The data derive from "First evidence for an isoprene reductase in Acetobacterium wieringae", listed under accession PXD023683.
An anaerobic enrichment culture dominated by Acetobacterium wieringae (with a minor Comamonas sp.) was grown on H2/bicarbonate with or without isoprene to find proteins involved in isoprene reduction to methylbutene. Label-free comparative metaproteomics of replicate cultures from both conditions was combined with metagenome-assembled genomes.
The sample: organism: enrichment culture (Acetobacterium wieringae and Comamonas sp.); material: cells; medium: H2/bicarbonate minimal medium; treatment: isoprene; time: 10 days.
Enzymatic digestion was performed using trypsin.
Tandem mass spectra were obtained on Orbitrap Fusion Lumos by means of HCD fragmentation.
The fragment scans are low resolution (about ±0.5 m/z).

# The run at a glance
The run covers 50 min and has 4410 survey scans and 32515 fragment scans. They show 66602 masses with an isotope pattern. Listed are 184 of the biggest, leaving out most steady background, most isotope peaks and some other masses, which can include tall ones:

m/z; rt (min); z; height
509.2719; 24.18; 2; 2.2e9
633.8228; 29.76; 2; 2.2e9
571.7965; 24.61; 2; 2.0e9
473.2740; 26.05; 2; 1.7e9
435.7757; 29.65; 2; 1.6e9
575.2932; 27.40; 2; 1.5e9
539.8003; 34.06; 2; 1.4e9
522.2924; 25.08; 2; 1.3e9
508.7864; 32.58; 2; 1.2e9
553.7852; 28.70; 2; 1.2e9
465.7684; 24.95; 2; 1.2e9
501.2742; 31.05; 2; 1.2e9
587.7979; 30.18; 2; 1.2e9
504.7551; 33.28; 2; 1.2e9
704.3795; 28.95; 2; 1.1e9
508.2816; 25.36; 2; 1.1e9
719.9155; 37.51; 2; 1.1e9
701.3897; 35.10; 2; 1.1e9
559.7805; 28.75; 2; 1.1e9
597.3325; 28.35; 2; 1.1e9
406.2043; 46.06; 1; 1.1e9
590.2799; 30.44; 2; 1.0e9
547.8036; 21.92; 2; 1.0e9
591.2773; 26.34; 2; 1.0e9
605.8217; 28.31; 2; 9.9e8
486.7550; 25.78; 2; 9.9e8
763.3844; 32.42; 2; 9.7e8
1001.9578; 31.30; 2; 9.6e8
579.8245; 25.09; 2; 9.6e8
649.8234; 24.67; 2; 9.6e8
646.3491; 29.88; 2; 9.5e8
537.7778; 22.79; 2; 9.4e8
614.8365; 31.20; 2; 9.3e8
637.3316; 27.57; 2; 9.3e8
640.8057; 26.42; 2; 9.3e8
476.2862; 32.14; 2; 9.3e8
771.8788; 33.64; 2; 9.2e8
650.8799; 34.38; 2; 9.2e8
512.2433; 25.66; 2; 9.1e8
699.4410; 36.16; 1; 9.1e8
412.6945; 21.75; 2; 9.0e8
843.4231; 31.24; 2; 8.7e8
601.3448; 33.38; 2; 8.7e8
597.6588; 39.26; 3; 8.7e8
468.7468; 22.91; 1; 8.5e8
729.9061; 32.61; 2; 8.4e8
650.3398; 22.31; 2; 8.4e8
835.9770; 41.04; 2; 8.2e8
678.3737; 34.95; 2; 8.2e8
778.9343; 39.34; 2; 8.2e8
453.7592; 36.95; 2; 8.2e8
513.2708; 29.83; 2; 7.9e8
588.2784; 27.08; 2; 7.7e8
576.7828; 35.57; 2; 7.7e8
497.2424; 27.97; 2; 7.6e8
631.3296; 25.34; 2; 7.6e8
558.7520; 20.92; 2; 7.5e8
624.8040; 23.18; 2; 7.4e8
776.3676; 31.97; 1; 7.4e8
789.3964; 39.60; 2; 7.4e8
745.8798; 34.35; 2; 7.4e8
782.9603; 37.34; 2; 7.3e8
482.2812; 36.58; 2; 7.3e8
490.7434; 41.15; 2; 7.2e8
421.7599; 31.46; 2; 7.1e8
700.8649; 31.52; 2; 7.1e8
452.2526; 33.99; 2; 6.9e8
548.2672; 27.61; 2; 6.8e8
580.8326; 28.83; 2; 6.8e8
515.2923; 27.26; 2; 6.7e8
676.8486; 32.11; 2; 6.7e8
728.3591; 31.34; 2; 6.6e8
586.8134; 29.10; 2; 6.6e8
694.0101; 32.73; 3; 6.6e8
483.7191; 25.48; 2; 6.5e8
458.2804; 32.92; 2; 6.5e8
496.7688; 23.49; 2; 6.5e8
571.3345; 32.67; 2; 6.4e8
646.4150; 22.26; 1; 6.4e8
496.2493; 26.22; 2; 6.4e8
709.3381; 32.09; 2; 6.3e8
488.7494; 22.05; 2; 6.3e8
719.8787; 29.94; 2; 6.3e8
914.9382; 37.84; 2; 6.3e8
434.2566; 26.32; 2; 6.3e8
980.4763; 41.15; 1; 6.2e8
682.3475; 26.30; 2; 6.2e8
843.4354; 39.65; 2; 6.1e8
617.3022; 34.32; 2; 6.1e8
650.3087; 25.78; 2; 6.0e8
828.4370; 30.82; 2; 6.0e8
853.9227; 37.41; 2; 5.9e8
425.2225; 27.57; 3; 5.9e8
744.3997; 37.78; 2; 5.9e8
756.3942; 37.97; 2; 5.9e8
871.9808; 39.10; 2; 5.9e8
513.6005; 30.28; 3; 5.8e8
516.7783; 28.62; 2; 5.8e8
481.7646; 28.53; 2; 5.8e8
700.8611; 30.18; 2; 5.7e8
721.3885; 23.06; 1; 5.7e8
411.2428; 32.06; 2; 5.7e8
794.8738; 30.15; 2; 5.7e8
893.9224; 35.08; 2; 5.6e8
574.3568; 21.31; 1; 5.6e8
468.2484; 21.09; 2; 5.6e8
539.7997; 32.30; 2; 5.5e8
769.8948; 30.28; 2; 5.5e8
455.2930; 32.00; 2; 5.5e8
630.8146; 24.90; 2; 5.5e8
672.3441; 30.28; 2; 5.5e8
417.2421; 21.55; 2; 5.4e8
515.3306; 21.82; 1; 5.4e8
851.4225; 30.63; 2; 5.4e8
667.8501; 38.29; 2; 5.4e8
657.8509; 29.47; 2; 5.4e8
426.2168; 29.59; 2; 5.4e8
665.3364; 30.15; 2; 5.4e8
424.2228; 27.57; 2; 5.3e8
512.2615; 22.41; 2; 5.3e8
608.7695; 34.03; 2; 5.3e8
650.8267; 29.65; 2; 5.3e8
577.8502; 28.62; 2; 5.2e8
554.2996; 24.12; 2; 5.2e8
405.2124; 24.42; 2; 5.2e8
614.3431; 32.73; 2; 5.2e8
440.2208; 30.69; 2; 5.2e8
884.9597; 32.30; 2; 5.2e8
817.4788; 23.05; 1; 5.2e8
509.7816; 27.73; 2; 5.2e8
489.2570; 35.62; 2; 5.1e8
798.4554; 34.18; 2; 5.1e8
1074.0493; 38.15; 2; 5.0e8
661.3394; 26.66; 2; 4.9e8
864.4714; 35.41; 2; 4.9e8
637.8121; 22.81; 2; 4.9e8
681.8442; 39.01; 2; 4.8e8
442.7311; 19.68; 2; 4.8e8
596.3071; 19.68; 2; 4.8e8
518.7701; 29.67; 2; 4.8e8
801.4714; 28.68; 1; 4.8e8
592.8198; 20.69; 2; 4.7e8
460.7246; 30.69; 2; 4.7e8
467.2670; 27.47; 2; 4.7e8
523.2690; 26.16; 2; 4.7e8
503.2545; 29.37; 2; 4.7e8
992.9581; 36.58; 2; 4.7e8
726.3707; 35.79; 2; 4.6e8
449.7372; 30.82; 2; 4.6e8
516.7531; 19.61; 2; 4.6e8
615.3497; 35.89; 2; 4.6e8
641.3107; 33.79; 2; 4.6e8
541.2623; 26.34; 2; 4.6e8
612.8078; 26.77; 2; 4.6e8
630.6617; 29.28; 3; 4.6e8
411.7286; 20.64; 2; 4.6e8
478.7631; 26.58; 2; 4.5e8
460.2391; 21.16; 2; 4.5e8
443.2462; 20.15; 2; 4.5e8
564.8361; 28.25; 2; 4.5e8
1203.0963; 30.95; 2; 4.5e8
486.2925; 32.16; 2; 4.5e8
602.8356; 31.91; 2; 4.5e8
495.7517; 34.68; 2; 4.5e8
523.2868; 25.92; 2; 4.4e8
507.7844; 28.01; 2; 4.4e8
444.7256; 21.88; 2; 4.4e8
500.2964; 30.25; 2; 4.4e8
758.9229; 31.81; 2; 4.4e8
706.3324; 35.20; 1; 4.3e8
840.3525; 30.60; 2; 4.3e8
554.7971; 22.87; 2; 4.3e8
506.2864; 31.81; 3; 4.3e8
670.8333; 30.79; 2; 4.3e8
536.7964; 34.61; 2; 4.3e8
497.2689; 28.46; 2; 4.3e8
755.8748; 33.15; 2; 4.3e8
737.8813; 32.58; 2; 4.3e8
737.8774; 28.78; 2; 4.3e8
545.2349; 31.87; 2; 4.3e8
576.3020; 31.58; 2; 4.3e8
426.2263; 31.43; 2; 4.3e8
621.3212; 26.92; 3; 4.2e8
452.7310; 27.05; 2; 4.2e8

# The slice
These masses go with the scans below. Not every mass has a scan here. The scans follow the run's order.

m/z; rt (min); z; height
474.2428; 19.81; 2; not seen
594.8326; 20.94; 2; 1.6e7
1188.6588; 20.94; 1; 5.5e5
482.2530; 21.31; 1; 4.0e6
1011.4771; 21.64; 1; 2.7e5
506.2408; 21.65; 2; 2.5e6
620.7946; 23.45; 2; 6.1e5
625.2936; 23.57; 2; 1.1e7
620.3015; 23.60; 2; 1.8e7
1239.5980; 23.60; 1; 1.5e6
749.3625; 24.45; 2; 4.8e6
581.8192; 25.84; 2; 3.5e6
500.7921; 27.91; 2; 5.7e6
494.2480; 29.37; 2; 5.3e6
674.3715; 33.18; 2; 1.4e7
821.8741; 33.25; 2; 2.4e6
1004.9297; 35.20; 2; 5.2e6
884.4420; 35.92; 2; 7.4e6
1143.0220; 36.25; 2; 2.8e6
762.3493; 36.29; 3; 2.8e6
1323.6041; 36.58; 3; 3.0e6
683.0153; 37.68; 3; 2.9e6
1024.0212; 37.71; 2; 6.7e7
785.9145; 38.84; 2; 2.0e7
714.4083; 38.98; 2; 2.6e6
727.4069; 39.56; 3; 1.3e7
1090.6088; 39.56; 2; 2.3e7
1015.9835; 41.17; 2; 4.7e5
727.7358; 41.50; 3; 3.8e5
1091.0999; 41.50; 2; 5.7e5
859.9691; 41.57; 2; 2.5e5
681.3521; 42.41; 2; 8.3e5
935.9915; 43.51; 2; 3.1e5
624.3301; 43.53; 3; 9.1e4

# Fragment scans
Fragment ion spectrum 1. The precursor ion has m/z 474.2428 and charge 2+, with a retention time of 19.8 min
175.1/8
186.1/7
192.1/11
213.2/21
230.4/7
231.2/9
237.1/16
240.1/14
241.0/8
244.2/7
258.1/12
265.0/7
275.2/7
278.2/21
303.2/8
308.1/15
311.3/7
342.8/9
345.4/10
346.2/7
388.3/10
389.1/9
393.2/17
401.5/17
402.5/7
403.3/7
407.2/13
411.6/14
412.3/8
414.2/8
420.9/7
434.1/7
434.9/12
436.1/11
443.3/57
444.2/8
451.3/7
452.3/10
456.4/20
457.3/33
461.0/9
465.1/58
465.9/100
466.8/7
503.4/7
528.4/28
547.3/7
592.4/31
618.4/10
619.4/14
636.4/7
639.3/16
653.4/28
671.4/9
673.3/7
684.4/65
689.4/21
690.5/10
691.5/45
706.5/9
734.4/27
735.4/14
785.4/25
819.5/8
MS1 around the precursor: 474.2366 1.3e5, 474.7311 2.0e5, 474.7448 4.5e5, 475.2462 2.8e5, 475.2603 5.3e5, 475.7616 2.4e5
Sequence: unassigned

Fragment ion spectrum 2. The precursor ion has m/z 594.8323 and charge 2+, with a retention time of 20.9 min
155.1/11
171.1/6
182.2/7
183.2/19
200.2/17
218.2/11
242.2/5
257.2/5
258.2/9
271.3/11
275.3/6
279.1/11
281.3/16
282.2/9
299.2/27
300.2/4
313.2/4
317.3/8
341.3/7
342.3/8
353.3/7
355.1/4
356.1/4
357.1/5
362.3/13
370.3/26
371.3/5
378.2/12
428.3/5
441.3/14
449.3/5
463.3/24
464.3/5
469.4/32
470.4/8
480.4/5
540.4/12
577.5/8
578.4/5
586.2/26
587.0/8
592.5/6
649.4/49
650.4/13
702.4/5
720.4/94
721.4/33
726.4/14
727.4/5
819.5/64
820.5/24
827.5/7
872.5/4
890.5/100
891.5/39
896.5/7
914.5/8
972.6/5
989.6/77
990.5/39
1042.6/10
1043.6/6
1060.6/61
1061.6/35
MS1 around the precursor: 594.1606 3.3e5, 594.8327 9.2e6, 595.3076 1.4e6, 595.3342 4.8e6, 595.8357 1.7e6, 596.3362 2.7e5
Sequence: KAVAVAGETSQK (99%)
Annotated peaks:
ion	m/z
y2	275.3
y3	362.3
y4	463.3
y5	592.5
y6	649.4
y7	720.4
y8	819.5
y9	890.5
y10	989.6
y11	1060.6
b2	200.2
b3	299.2
b4	370.3
b5	469.4
b6	540.4
b8	726.4
b9	827.5
b10	914.5
b11	1042.6
y2-18	257.2
y2-17	258.2
y7-18	702.4
y9-18	872.5
y10-17	972.6
b2-18	182.2
b2-17	183.2
b3-18	281.3
b4-17	353.3
b10-18	896.5
a3	271.3
a4	342.3
a5	441.3
prec-18(2+)	586.2
b4 M+1	371.3
y4 M+1	464.3
b5 M+1	470.4
y6 M+1	650.4
y7 M+1	721.4
b8 M+1	727.4
y8 M+1	820.5
y9 M+1	891.5
y10 M+1	990.5
y11 M+1	1061.6

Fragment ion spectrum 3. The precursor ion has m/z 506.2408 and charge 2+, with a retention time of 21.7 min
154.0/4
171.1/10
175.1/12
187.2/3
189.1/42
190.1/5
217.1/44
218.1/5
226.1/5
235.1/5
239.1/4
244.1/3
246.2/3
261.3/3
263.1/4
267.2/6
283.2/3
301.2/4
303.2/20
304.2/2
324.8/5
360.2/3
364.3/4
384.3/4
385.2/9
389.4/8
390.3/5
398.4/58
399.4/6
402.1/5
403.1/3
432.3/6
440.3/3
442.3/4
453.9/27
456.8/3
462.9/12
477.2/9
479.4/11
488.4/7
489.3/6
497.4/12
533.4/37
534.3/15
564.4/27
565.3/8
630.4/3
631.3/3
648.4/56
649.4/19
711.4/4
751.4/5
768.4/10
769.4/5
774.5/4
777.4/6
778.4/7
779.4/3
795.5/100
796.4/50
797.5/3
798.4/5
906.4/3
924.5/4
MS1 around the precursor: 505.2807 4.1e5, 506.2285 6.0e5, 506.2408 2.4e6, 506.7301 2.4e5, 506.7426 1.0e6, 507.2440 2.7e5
Sequence: SEFDTEKR (99%)
Annotated peaks:
ion	m/z
y1	175.1
y2	303.2
y3	432.3
y4	533.4
y4(2+)	267.2
y5	648.4
y5(2+)	324.8
y6	795.5
y6(2+)	398.4
y7	924.5
y7(2+)	462.9
b2	217.1
b3	364.3
b4	479.4
y5-18	630.4
y6-18	777.4
y6-18(2+)	389.4
y7-18	906.4
y7-18(2+)	453.9
a2	189.1
prec-18(2+)	497.4
y4 M+1	534.3
y5 M+1	649.4
y6 M+1	796.4

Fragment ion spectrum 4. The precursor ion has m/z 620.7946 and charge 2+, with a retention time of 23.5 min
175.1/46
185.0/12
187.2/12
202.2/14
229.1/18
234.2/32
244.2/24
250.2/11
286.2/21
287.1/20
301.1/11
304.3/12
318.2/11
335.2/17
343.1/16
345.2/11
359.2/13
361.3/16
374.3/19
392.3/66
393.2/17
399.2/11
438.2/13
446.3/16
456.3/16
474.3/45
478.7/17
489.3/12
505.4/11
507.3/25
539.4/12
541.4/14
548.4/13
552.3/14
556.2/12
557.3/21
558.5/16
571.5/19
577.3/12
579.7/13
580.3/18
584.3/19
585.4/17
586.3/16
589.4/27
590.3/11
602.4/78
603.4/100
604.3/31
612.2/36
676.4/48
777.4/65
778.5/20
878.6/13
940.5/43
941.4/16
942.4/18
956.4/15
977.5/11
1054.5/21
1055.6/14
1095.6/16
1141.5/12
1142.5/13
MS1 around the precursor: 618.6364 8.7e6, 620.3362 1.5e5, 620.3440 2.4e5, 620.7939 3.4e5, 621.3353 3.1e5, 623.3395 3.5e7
Sequence: VSNYTSN[+0.9840]EVAR (99%)
Annotated peaks:
ion	m/z
y1	175.1
y3	345.2
y4	474.3
y5	589.4
y6	676.4
y7	777.4
y8	940.5
y9	1054.5
y10	1141.5
y10(2+)	571.5
b2	187.2
b3	301.1
y2-17	229.1
y4-18	456.3
b4-18	446.3
b9-18	977.5
prec-18(2+)	612.2
y5 M+1	590.3
y7 M+1	778.5
y8 M+1	941.4
y9 M+1	1055.6

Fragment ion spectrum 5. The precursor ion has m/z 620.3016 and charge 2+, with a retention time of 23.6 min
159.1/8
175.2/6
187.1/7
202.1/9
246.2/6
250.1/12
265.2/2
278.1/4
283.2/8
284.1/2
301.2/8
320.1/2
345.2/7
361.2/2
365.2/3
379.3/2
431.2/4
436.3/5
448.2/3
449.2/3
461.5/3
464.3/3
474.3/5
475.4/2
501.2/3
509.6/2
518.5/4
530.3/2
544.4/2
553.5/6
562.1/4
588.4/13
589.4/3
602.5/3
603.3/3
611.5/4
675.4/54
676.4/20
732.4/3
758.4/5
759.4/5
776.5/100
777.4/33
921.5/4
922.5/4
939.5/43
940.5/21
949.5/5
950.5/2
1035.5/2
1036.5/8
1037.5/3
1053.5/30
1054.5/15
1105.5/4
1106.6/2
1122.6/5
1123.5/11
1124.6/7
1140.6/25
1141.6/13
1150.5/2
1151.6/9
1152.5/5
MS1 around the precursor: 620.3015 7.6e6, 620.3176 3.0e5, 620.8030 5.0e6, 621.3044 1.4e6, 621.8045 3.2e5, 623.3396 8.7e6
Compared with scan 4, this peptide measures about 0.99 Da lighter. Recurring here: scan 4's b2, b3, y1, y3 and y4.
Sequence: VSNYTSNEVAR (99%)
Annotated peaks:
ion	m/z
y1	175.2
y2	246.2
y3	345.2
y4	474.3
y5	588.4
y6	675.4
y7	776.5
y8	939.5
y9	1053.5
y10	1140.6
b2	187.1
b3	301.2
b4	464.3
y7-18	758.4
y7-17	759.4
y8-18	921.5
y9-18	1035.5
y9-17	1036.5
y10-18	1122.6
y10-17	1123.5
b3-18	283.2
a2	159.1
a4	436.3
prec-18(2+)	611.5
y5 M+1	589.4
y6 M+1	676.4
y7 M+1	777.4
y8 M+1	940.5
y9 M+1	1054.5
y10-17 M+1	1124.6
y10 M+1	1141.6

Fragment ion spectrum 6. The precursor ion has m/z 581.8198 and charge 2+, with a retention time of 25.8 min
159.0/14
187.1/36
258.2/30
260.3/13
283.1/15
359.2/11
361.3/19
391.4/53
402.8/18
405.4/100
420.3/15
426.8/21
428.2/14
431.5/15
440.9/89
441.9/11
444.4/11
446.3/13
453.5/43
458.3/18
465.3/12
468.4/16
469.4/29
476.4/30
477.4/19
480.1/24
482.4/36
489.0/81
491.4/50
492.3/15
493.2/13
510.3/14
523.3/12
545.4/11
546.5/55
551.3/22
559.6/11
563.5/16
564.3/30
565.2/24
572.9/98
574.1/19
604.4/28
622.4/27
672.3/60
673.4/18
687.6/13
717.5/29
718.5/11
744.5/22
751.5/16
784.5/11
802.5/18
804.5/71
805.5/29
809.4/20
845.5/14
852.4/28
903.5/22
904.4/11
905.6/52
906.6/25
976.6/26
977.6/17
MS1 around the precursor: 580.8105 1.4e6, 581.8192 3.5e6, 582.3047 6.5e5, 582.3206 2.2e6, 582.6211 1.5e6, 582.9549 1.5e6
Sequence: ADATSLKDTIK (99%)
Annotated peaks:
ion	m/z
y2	260.3
y3	361.3
y4	476.4
y5	604.4
y6	717.5
y7	804.5
y7(2+)	402.8
y8	905.6
y8(2+)	453.5
y9	976.6
y9(2+)	489.0
y10(2+)	546.5
b2	187.1
b3	258.2
b4	359.2
b5	446.3
b8	802.5
b9	903.5
y4-18	458.3
b5-18	428.2
b8-18	784.5
prec-18(2+)	572.9
y6 M+1	718.5
y7 M+1	805.5
b9 M+1	904.4
y8 M+1	906.6
y9 M+1	977.6

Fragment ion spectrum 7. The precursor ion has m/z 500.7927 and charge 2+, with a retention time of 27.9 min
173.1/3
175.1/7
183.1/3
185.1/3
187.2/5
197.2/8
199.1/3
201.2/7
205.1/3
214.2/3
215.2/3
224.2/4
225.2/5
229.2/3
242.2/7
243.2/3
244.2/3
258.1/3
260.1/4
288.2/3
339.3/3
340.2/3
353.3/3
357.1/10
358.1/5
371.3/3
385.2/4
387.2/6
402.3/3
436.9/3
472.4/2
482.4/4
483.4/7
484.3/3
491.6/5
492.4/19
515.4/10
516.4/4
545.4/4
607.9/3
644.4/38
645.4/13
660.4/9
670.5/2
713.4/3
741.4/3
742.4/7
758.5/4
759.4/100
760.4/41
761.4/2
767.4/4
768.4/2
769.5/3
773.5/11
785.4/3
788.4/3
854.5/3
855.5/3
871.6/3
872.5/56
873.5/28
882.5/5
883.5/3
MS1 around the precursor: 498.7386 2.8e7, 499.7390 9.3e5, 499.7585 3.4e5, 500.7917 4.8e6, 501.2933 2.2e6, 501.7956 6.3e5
Sequence: KLN[+0.9840]EINLR (99%)
Annotated peaks:
ion	m/z
y1	175.1
y2	288.2
y3	402.3
y4	515.4
y5	644.4
y6	759.4
y7	872.5
b2	242.2
b6	713.4
y3-17	385.2
y6-18	741.4
y6-17	742.4
y7-18	854.5
y7-17	855.5
b2-18	224.2
b2-17	225.2
b3-18	339.3
a2	214.2
b3 or b6(2+)	357.1
y4 M+1	516.4
y5 M+1	645.4
y6 M+1	760.4
y7 M+1	873.5

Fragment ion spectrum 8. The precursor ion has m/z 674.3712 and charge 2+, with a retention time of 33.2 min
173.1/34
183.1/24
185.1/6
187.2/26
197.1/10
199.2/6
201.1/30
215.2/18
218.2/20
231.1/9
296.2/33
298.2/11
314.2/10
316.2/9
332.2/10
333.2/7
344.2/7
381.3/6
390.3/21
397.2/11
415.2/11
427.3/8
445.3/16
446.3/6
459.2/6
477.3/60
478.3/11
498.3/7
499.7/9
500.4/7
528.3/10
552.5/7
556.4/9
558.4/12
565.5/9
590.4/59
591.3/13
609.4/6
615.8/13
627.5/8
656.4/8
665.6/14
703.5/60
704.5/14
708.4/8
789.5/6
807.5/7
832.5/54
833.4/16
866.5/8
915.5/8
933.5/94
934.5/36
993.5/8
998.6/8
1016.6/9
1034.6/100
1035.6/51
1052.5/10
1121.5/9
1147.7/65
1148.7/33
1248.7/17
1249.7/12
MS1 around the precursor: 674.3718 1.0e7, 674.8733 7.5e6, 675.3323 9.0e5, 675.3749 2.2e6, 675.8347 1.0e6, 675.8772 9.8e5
Sequence: VTLTTEIISGDAK (99%)
Annotated peaks:
ion	m/z
y2	218.2
y3	333.2
y4	390.3
y5	477.3
y6	590.4
y7	703.5
y8	832.5
y9	933.5
y10	1034.6
y11	1147.7
y12	1248.7
b2	201.1
b3	314.2
b4	415.2
y3-17	316.2
y5-18	459.2
y9-18	915.5
y10-18	1016.6
y11-18(2+)	565.5
b2-18	183.1
b4-18	397.2
b5-18	498.3
b6-18	627.5
b10-17	998.6
a2	173.1
prec-18(2+)	665.6
y5 M+1	478.3
y6 M+1	591.3
y7 M+1	704.5
y8 M+1	833.4
y9 M+1	934.5
y10 M+1	1035.6
y11 M+1	1148.7
y12 M+1	1249.7

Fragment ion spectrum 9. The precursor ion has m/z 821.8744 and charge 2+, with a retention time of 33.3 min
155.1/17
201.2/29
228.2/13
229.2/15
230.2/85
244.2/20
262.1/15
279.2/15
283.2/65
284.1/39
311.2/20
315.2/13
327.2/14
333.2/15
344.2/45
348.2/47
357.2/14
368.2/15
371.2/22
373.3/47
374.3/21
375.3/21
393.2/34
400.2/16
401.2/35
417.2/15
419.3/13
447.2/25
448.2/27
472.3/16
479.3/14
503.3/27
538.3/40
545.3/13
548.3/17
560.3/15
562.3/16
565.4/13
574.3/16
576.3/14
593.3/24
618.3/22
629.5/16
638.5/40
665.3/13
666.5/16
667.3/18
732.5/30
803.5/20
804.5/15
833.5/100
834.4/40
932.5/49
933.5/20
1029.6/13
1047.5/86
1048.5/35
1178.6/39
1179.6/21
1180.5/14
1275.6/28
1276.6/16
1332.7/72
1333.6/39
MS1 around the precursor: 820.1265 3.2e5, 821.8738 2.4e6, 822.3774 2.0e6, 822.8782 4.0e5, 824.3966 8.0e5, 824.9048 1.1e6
Sequence: FYGPMDVTNDDQIK (99%)
Annotated peaks:
ion	m/z
y4	503.3
y5	618.3
y6	732.5
y7	833.5
y7(2+)	417.2
y8	932.5
y9	1047.5
y10	1178.6
y11	1275.6
y11(2+)	638.5
y12	1332.7
b2	311.2
b3	368.2
y3-17	371.2
y11-18(2+)	629.5
b4-18	447.2
a2	283.2
y7 M+1	834.4
y8 M+1	933.5
y9 M+1	1048.5
y10 M+1	1179.6
y11 M+1	1276.6
y12 M+1	1333.6

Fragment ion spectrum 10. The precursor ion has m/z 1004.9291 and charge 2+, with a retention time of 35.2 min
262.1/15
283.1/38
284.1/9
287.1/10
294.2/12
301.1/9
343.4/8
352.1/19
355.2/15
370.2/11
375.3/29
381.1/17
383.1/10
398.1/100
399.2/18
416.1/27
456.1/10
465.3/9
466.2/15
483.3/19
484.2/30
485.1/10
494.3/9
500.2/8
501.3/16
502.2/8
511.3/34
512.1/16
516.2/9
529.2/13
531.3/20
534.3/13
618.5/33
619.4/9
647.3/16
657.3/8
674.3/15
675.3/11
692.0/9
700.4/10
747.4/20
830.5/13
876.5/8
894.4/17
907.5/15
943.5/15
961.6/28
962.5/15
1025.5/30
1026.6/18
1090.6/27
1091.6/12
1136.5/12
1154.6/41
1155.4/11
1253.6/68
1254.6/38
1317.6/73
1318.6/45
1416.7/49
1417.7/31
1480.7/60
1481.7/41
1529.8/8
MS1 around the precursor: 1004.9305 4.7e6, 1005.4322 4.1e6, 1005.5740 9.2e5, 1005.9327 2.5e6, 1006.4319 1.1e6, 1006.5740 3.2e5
Sequence: EGNDLYYEMM[+15.9949]ESGVIDK (95%)
Annotated peaks:
ion	m/z
y2	262.1
y3	375.3
y5	531.3
y6	618.5
y7	747.4
y8	894.4
y9	1025.5
y10	1154.6
y11	1317.6
y12	1480.7
b3	301.1
b4	416.1
b5	529.2
y10-18	1136.5
b3-18	283.1
b4-18	398.1
b5-18	511.3
b6-18	674.3
a5	501.3
y6 M+1	619.4
y9 M+1	1026.6
y10 M+1	1155.4
y11 M+1	1318.6
y12 M+1	1481.7

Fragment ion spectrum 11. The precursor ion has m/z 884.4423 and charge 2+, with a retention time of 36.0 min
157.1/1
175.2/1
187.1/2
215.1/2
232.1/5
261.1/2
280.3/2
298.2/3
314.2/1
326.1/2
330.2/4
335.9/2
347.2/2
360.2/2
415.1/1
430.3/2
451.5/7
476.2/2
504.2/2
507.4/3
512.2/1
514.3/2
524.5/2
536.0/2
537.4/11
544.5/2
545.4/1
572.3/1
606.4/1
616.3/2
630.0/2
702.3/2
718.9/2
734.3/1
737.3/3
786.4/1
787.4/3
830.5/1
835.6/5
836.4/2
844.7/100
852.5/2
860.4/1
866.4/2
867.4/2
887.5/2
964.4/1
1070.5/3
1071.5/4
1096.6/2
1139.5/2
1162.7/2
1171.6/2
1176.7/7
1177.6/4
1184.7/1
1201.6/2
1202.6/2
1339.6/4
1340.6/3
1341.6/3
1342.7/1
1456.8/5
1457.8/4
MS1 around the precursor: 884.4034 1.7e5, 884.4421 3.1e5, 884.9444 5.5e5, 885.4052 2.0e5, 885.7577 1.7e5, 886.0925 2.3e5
Sequence: ITTIDQNMNMVFVNK (90%)
Annotated peaks:
ion	m/z
y2	261.1
y4	507.4
y6	737.3
y9	1096.6
y11	1339.6
b10	1162.7
b3-18	298.2
y11 M+1	1340.6

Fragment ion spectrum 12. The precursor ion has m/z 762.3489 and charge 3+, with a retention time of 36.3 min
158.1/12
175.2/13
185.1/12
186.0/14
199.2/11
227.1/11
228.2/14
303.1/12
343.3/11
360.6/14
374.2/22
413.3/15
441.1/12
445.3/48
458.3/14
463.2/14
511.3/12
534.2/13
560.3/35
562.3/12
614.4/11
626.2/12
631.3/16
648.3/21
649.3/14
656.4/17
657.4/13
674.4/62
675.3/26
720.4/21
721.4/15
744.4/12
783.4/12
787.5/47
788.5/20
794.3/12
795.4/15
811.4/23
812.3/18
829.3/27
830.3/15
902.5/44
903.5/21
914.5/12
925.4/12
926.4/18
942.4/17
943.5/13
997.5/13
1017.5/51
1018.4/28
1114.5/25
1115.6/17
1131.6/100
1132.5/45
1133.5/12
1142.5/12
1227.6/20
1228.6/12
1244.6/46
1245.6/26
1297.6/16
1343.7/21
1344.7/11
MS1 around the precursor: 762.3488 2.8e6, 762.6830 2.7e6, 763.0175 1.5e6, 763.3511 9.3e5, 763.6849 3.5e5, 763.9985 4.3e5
Sequence: NADDYSYIVINDDLNDAAQR (99%)
Annotated peaks:
ion	m/z
y1	175.2
y2	303.1
y3	374.2
y4	445.3
y5	560.3
y6	674.4
y7	787.5
y8	902.5
y9	1017.5
y10	1131.6
y11	1244.6
y12	1343.7
b2	186.0
b7	829.3
b8	942.4
y6-18	656.4
y10-17	1114.5
y11-17	1227.6
b6-18	648.3
b7-18	811.4
b8-17	925.4
a2 or y1-17	158.1
y6 M+1	675.3
y7 M+1	788.5
b7 M+1	830.3
y8 M+1	903.5
b8 M+1	943.5
y9 M+1	1018.4
y10-17 M+1	1115.6
y10 M+1	1132.5
y11-17 M+1	1228.6
y11 M+1	1245.6
y12 M+1	1344.7

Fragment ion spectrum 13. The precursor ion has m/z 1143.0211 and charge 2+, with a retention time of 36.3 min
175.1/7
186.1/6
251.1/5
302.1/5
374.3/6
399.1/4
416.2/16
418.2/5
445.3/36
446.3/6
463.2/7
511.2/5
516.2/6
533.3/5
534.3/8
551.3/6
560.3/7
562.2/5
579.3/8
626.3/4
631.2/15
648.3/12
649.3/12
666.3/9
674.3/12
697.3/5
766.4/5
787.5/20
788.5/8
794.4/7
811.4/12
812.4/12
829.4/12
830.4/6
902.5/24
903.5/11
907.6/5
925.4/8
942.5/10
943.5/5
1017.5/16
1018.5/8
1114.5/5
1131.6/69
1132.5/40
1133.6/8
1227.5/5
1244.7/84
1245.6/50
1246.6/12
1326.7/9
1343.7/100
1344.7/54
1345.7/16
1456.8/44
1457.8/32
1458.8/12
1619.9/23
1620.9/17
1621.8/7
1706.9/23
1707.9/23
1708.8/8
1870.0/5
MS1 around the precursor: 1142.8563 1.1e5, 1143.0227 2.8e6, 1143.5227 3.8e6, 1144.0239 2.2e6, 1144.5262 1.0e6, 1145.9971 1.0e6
The same neutral mass as scan 12, at another charge and at about the same time. Shared peaks include that scan's y5, y6, y7, y8, y9, y10, y11 and y12.
Sequence: NADDYSYIVINDDLNDAAQR (99%)
Annotated peaks:
ion	m/z
y1	175.1
y3	374.3
y4	445.3
y5	560.3
y6	674.3
y7	787.5
y8	902.5
y9	1017.5
y10	1131.6
y11	1244.7
y12	1343.7
y13	1456.8
y14	1619.9
y15	1706.9
y16	1870.0
b2	186.1
b4	416.2
b5	579.3
b6	666.3
b7	829.4
b8	942.5
y10-17	1114.5
y11-17	1227.5
y12-17	1326.7
b4-17	399.1
b5-17	562.2
b6-18	648.3
b7-18	811.4
b7-17	812.4
b8-17	925.4
a5	551.3
y4 M+1	446.3
y7 M+1	788.5
b7 M+1	830.4
y8 M+1	903.5
b8 M+1	943.5
y9 M+1	1018.5
y10 M+1	1132.5
y11 M+1	1245.6
y12 M+1	1344.7
y13 M+1	1457.8
y14 M+1	1620.9
y15 M+1	1707.9

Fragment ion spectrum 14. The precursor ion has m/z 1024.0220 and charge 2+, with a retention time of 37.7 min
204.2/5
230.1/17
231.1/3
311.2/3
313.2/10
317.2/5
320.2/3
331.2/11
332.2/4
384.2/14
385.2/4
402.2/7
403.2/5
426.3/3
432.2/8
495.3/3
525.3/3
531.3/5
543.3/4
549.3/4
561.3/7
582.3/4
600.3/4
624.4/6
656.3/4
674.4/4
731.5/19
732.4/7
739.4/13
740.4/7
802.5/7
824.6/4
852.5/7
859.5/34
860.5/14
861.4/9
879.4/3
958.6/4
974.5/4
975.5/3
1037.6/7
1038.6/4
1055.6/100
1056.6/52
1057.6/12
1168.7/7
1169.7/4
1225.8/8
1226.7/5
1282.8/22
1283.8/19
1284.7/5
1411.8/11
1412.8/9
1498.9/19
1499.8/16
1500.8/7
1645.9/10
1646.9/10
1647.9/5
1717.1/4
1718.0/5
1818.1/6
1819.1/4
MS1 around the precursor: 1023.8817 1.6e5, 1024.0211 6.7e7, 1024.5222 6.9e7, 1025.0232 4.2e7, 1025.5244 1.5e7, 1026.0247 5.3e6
Sequence: TQTAFSEGGLPVGAGLEDLGK (99%)
Annotated peaks:
ion	m/z
y2	204.2
y3	317.2
y4	432.2
y5	561.3
y6	674.4
y7	731.5
y8	802.5
y9	859.5
y10	958.6
y11	1055.6
y12	1168.7
y13	1225.8
y14	1282.8
y15	1411.8
y16	1498.9
y17	1645.9
y18	1717.1
y19	1818.1
b2	230.1
b3	331.2
b4	402.2
b5	549.3
b9	879.4
y5-18	543.3
y6-18	656.3
y11-18	1037.6
b3-18	313.2
b4-18	384.2
b5-18	531.3
b10-18	974.5
y7 M+1	732.4
y9 M+1	860.5
y11 M+1	1056.6
y12 M+1	1169.7
y13 M+1	1226.7
y14 M+1	1283.8
y15 M+1	1412.8
y16 M+1	1499.8
y17 M+1	1646.9
y18 M+1	1718.0
y19 M+1	1819.1

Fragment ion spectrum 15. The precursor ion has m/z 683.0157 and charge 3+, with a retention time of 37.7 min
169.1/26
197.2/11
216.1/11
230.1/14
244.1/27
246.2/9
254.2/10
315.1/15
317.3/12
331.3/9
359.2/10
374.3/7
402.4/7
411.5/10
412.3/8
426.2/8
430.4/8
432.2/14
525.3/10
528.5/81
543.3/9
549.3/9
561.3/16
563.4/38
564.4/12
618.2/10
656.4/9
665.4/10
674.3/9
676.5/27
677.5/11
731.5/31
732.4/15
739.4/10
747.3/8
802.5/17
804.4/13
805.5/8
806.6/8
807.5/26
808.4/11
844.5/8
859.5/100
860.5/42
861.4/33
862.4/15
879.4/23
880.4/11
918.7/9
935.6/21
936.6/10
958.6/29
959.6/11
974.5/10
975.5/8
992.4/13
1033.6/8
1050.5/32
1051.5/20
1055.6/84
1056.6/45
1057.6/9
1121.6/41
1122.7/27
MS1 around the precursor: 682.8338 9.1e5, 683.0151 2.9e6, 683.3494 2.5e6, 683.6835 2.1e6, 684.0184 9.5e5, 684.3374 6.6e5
Same neutral mass as scan 14, at another charge and at about the same time. Recurring here: scan 14's y4, y5, y6, y7, y8, y9, y10 and y11.
Sequence: TQTAFSEGGLPVGAGLEDLGK (99%)
Annotated peaks:
ion	m/z
y3	317.3
y4	432.2
y5	561.3
y6	674.3
y7	731.5
y8	802.5
y9	859.5
y9(2+)	430.4
y10	958.6
y11	1055.6
y11(2+)	528.5
b2	230.1
b3	331.3
b4	402.4
b5	549.3
b9	879.4
b10	992.4
y6-18	656.4
b7-18	747.3
b8-18	804.4
b10-18	974.5
a4	374.3
y7 M+1	732.4
b8-18 M+1	805.5
y9 M+1	860.5
b9 M+1	880.4
y10 M+1	959.6
y11 M+1	1056.6

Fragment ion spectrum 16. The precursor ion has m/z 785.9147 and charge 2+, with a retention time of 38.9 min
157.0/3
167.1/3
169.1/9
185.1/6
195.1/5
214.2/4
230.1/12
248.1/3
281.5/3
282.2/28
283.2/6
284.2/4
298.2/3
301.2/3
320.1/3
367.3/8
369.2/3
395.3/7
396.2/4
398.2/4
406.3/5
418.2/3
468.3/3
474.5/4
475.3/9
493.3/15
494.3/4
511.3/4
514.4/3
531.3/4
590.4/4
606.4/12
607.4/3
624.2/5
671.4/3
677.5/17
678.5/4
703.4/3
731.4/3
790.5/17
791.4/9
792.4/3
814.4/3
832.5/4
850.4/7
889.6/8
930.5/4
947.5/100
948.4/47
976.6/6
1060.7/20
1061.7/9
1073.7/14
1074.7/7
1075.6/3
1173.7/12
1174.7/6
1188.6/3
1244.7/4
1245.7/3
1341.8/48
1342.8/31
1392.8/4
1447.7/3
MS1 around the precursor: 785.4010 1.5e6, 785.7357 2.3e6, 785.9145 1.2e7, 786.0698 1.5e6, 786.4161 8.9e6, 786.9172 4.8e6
Sequence: TQPALLPFIDNEGR (99%)
Annotated peaks:
ion	m/z
y4	475.3
y5	590.4
y6	703.4
y8	947.5
y8(2+)	474.5
y9	1060.7
y10	1173.7
y11	1244.7
y12	1341.8
y12(2+)	671.4
b2	230.1
b4	398.2
b5	511.3
y2-18	214.2
y7-18	832.5
y8-17	930.5
b5-18	493.3
b6-18	606.4
y8 M+1	948.4
y9 M+1	1061.7
y10 M+1	1174.7
y11 M+1	1245.7
y12 M+1	1342.8

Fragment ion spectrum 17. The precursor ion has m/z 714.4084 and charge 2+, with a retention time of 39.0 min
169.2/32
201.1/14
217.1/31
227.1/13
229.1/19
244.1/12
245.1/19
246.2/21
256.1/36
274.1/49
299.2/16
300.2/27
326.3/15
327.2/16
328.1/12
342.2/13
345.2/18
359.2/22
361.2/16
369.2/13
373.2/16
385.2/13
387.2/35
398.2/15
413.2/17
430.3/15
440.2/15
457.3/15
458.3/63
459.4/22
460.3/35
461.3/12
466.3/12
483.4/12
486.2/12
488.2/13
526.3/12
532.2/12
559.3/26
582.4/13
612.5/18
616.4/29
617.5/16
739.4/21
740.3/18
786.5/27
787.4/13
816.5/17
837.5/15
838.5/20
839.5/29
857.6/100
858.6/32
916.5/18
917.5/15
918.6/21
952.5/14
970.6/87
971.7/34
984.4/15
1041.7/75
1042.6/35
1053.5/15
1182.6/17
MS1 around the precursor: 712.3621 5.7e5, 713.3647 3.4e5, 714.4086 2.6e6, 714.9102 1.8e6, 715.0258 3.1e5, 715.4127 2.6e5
Sequence: ASDLAIANIVVDVK (99%)
Annotated peaks:
ion	m/z
y2	246.2
y3	361.2
y4	460.3
y5	559.3
y7	786.5
y8	857.6
y9	970.6
y10	1041.7
b3	274.1
b4	387.2
b5	458.3
b12	1182.6
y8-18	839.5
b3-18	256.1
b4-18	369.2
b5-18	440.2
b8-17	739.4
a4	359.2
a5	430.3
b5 M+1	459.4
y4 M+1	461.3
y7 M+1	787.4
y8 M+1	858.6
y9 M+1	971.7
y10 M+1	1042.6

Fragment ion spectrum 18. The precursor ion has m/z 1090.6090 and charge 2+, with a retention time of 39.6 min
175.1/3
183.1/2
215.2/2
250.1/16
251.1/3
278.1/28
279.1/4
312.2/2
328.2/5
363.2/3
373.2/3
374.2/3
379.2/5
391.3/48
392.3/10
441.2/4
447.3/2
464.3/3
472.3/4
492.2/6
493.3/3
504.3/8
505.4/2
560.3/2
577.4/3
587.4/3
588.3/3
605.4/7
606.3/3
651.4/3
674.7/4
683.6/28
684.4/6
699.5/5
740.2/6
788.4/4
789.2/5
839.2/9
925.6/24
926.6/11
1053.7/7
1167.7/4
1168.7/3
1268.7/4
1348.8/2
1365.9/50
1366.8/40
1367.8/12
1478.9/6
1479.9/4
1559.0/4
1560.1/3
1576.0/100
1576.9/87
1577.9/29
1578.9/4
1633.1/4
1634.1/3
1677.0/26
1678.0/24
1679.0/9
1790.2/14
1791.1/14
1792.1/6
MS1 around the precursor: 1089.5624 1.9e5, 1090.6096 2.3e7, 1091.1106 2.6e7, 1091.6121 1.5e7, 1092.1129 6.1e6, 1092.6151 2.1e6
Sequence: NYILTPLPTNQPENIALIR (99%)
Annotated peaks:
ion	m/z
y1	175.1
y4	472.3
y6	699.5
y8	925.6
y9	1053.7
y10	1167.7
y11	1268.7
y12	1365.9
y12(2+)	683.6
y13	1478.9
y13(2+)	740.2
y14	1576.0
y14(2+)	788.4
y15	1677.0
y15(2+)	839.2
y16	1790.2
b2	278.1
b3	391.3
b4	504.3
b5	605.4
y12-17	1348.8
y14-17	1559.0
b3-18	373.2
b3-17	374.2
b5-18	587.4
a2	250.1
a3	363.2
a5	577.4
b3 M+1	392.3
b4 M+1	505.4
b5 M+1	606.3
y8 M+1	926.6
y10 M+1	1168.7
y12 M+1	1366.8
y13 M+1	1479.9
y14-17 M+1	1560.1
y14 M+1	1576.9
y15 M+1	1678.0
y16 M+1	1791.1

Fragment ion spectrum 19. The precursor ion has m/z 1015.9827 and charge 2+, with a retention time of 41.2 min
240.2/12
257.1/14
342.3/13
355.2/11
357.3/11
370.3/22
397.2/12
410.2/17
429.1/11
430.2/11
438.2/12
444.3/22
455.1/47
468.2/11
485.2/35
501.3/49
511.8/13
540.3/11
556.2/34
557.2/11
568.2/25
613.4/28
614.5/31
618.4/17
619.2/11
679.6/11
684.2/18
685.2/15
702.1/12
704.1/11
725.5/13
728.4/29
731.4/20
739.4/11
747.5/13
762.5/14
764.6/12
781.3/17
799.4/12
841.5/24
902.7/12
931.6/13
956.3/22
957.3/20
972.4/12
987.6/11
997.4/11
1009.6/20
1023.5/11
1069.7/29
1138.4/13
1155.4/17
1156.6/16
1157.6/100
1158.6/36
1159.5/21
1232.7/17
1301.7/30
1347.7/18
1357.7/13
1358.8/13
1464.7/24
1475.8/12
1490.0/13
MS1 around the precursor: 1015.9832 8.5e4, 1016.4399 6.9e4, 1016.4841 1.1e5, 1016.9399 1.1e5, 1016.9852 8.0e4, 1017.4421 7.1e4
Sequence: no confident match

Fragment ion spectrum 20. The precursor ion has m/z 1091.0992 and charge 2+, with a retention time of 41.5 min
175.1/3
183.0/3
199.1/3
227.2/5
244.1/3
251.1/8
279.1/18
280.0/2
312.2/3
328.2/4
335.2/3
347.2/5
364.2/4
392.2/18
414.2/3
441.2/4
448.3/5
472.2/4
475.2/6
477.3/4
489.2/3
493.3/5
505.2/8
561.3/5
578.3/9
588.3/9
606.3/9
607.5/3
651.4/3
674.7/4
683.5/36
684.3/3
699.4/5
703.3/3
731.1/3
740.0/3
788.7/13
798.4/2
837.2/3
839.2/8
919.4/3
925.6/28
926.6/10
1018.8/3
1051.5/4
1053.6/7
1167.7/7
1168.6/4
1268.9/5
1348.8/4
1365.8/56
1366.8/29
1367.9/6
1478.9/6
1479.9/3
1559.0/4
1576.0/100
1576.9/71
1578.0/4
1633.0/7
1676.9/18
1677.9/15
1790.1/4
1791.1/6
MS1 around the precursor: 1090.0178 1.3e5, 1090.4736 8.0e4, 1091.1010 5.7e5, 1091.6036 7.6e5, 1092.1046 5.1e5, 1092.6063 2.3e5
Relative to scan 18, the neutral mass is about 0.98 Da heavier. Shared peaks include that scan's y12(2+), y13, y13(2+), y14, y14(2+), y15, y15(2+) and y16.
Sequence: N[+0.9840]YILTPLPTNQPENIALIR (98%)
Annotated peaks:
ion	m/z
y1	175.1
y4	472.2
y6	699.4
y8	925.6
y9	1053.6
y10	1167.7
y11	1268.9
y12	1365.8
y12(2+)	683.5
y13	1478.9
y13(2+)	740.0
y14	1576.0
y14(2+)	788.7
y15	1676.9
y15(2+)	839.2
y16	1790.1
b2	279.1
b3	392.2
b4	505.2
b5	606.3
b6	703.3
y12-17	1348.8
y14-17	1559.0
b5-18	588.3
b7-18	798.4
a2	251.1
a3	364.2
a4	477.3
a5	578.3
b5 M+1	607.5
y8 M+1	926.6
y10 M+1	1168.6
y12 M+1	1366.8
y13 M+1	1479.9
y14 M+1	1576.9
y15 M+1	1677.9

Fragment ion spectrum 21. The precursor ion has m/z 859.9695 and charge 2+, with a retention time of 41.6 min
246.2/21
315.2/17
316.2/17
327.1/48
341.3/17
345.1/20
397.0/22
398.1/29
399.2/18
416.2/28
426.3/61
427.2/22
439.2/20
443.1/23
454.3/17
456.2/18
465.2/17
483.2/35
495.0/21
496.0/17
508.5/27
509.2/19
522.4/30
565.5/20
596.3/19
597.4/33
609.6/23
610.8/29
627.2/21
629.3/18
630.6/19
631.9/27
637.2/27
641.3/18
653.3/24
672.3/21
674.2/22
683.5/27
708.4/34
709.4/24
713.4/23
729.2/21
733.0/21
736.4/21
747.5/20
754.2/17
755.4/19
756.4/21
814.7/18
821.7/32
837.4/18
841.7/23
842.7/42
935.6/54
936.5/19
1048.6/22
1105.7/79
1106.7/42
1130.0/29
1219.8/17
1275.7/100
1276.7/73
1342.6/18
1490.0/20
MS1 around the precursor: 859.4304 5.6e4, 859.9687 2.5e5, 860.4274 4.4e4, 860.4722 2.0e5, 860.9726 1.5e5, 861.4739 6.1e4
Sequence: ETGGVGLGLNIADYIVK (99%)
Annotated peaks:
ion	m/z
y2	246.2
y4	522.4
y6	708.4
y7	821.7
y8	935.6
y9	1048.6
y10	1105.7
y12	1275.7
b4	345.1
y3-18	341.3
b4-18	327.1
b5-18	426.3
b6-18	483.2
b7-18	596.3
b8-18	653.3
b14-18	1342.6
a5	416.2
a9	756.4
b5-18 M+1	427.2
y8 M+1	936.5
y10 M+1	1106.7
y12 M+1	1276.7

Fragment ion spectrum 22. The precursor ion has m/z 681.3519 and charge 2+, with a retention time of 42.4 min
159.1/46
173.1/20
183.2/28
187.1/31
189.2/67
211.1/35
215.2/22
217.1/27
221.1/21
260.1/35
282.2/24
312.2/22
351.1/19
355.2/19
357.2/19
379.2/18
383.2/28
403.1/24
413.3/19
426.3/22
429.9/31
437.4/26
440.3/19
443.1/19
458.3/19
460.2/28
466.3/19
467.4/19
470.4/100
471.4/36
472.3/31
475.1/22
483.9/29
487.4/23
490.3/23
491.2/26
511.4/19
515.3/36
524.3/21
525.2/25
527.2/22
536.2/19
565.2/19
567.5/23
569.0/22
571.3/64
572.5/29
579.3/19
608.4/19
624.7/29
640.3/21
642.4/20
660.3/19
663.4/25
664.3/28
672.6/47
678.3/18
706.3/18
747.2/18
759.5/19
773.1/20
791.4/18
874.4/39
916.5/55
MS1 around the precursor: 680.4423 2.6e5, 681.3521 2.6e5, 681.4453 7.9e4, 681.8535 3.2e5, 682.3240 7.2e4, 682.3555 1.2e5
Sequence: SVDTSMGLTPLAGL (99%)
Annotated peaks:
ion	m/z
y2	189.2
y3	260.1
y5	470.4
y6	571.3
b2	187.1
b4	403.1
b5	490.3
b7	678.3
b8	791.4
b7-18	660.3
b9-18	874.4
a2	159.1
prec-18(2+)	672.6
y5 M+1	471.4
y6 M+1	572.5

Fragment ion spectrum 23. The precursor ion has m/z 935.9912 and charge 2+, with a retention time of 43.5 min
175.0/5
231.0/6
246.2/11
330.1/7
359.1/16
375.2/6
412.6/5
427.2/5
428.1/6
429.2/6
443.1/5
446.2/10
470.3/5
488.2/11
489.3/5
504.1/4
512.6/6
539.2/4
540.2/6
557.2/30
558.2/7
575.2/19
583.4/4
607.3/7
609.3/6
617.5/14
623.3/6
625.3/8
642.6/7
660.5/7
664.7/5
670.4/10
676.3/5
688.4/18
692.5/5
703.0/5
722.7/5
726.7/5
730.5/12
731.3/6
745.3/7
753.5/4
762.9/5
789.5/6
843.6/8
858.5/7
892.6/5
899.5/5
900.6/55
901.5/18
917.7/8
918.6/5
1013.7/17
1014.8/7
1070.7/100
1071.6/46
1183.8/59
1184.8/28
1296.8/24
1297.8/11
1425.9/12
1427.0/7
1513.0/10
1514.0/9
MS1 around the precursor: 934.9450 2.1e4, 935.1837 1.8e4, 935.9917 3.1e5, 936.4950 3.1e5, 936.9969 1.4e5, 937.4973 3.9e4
Sequence: DDQSEIIGLGIIEIEAR (99%)
Annotated peaks:
ion	m/z
y1	175.0
y2	246.2
y3	375.2
y4	488.2
y5	617.5
y6	730.5
y7	843.6
y8	900.6
y9	1013.7
y10	1070.7
y11	1183.8
y12	1296.8
y13	1425.9
y14	1513.0
b2	231.0
b3	359.1
b4	446.2
b5	575.2
b6	688.4
b8	858.5
y4-18	470.3
y11-18(2+)	583.4
b4-18	428.1
b4-17	429.2
b5-18	557.2
b6-18	670.4
y4 M+1	489.3
y6 M+1	731.3
y8 M+1	901.5
y9 M+1	1014.8
y10 M+1	1071.6
y11 M+1	1184.8
y12 M+1	1297.8
y13 M+1	1427.0
y14 M+1	1514.0

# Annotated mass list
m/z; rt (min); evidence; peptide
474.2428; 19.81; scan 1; unlabelled
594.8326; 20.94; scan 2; KAVAVAGETSQK
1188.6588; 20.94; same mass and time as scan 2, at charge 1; KAVAVAGETSQK
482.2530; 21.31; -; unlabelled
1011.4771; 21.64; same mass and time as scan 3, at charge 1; SEFDTEKR
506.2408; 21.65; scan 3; SEFDTEKR
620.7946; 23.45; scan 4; VSNYTSN[+0.9840]EVAR
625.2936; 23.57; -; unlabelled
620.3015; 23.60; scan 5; VSNYTSNEVAR
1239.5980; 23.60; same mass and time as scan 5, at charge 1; VSNYTSNEVAR
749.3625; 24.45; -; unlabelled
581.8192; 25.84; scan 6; ADATSLKDTIK
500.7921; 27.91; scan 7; KLN[+0.9840]EINLR
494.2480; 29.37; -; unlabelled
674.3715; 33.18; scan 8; VTLTTEIISGDAK
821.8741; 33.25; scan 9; FYGPMDVTNDDQIK
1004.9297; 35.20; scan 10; EGNDLYYEMM[+15.9949]ESGVIDK
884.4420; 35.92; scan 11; ITTIDQNMNMVFVNK
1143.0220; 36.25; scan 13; NADDYSYIVINDDLNDAAQR
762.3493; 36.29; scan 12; NADDYSYIVINDDLNDAAQR
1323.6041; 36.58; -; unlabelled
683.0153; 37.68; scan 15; TQTAFSEGGLPVGAGLEDLGK
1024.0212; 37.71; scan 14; TQTAFSEGGLPVGAGLEDLGK
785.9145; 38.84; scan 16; TQPALLPFIDNEGR
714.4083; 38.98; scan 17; ASDLAIANIVVDVK
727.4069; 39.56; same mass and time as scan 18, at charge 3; NYILTPLPTNQPENIALIR
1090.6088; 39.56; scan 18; NYILTPLPTNQPENIALIR
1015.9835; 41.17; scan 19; unlabelled
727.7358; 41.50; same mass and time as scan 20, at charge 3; N[+0.9840]YILTPLPTNQPENIALIR
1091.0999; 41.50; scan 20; N[+0.9840]YILTPLPTNQPENIALIR
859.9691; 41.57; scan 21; ETGGVGLGLNIADYIVK
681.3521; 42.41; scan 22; SVDTSMGLTPLAGL
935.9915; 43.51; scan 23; DDQSEIIGLGIIEIEAR
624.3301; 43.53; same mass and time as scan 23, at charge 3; DDQSEIIGLGIIEIEAR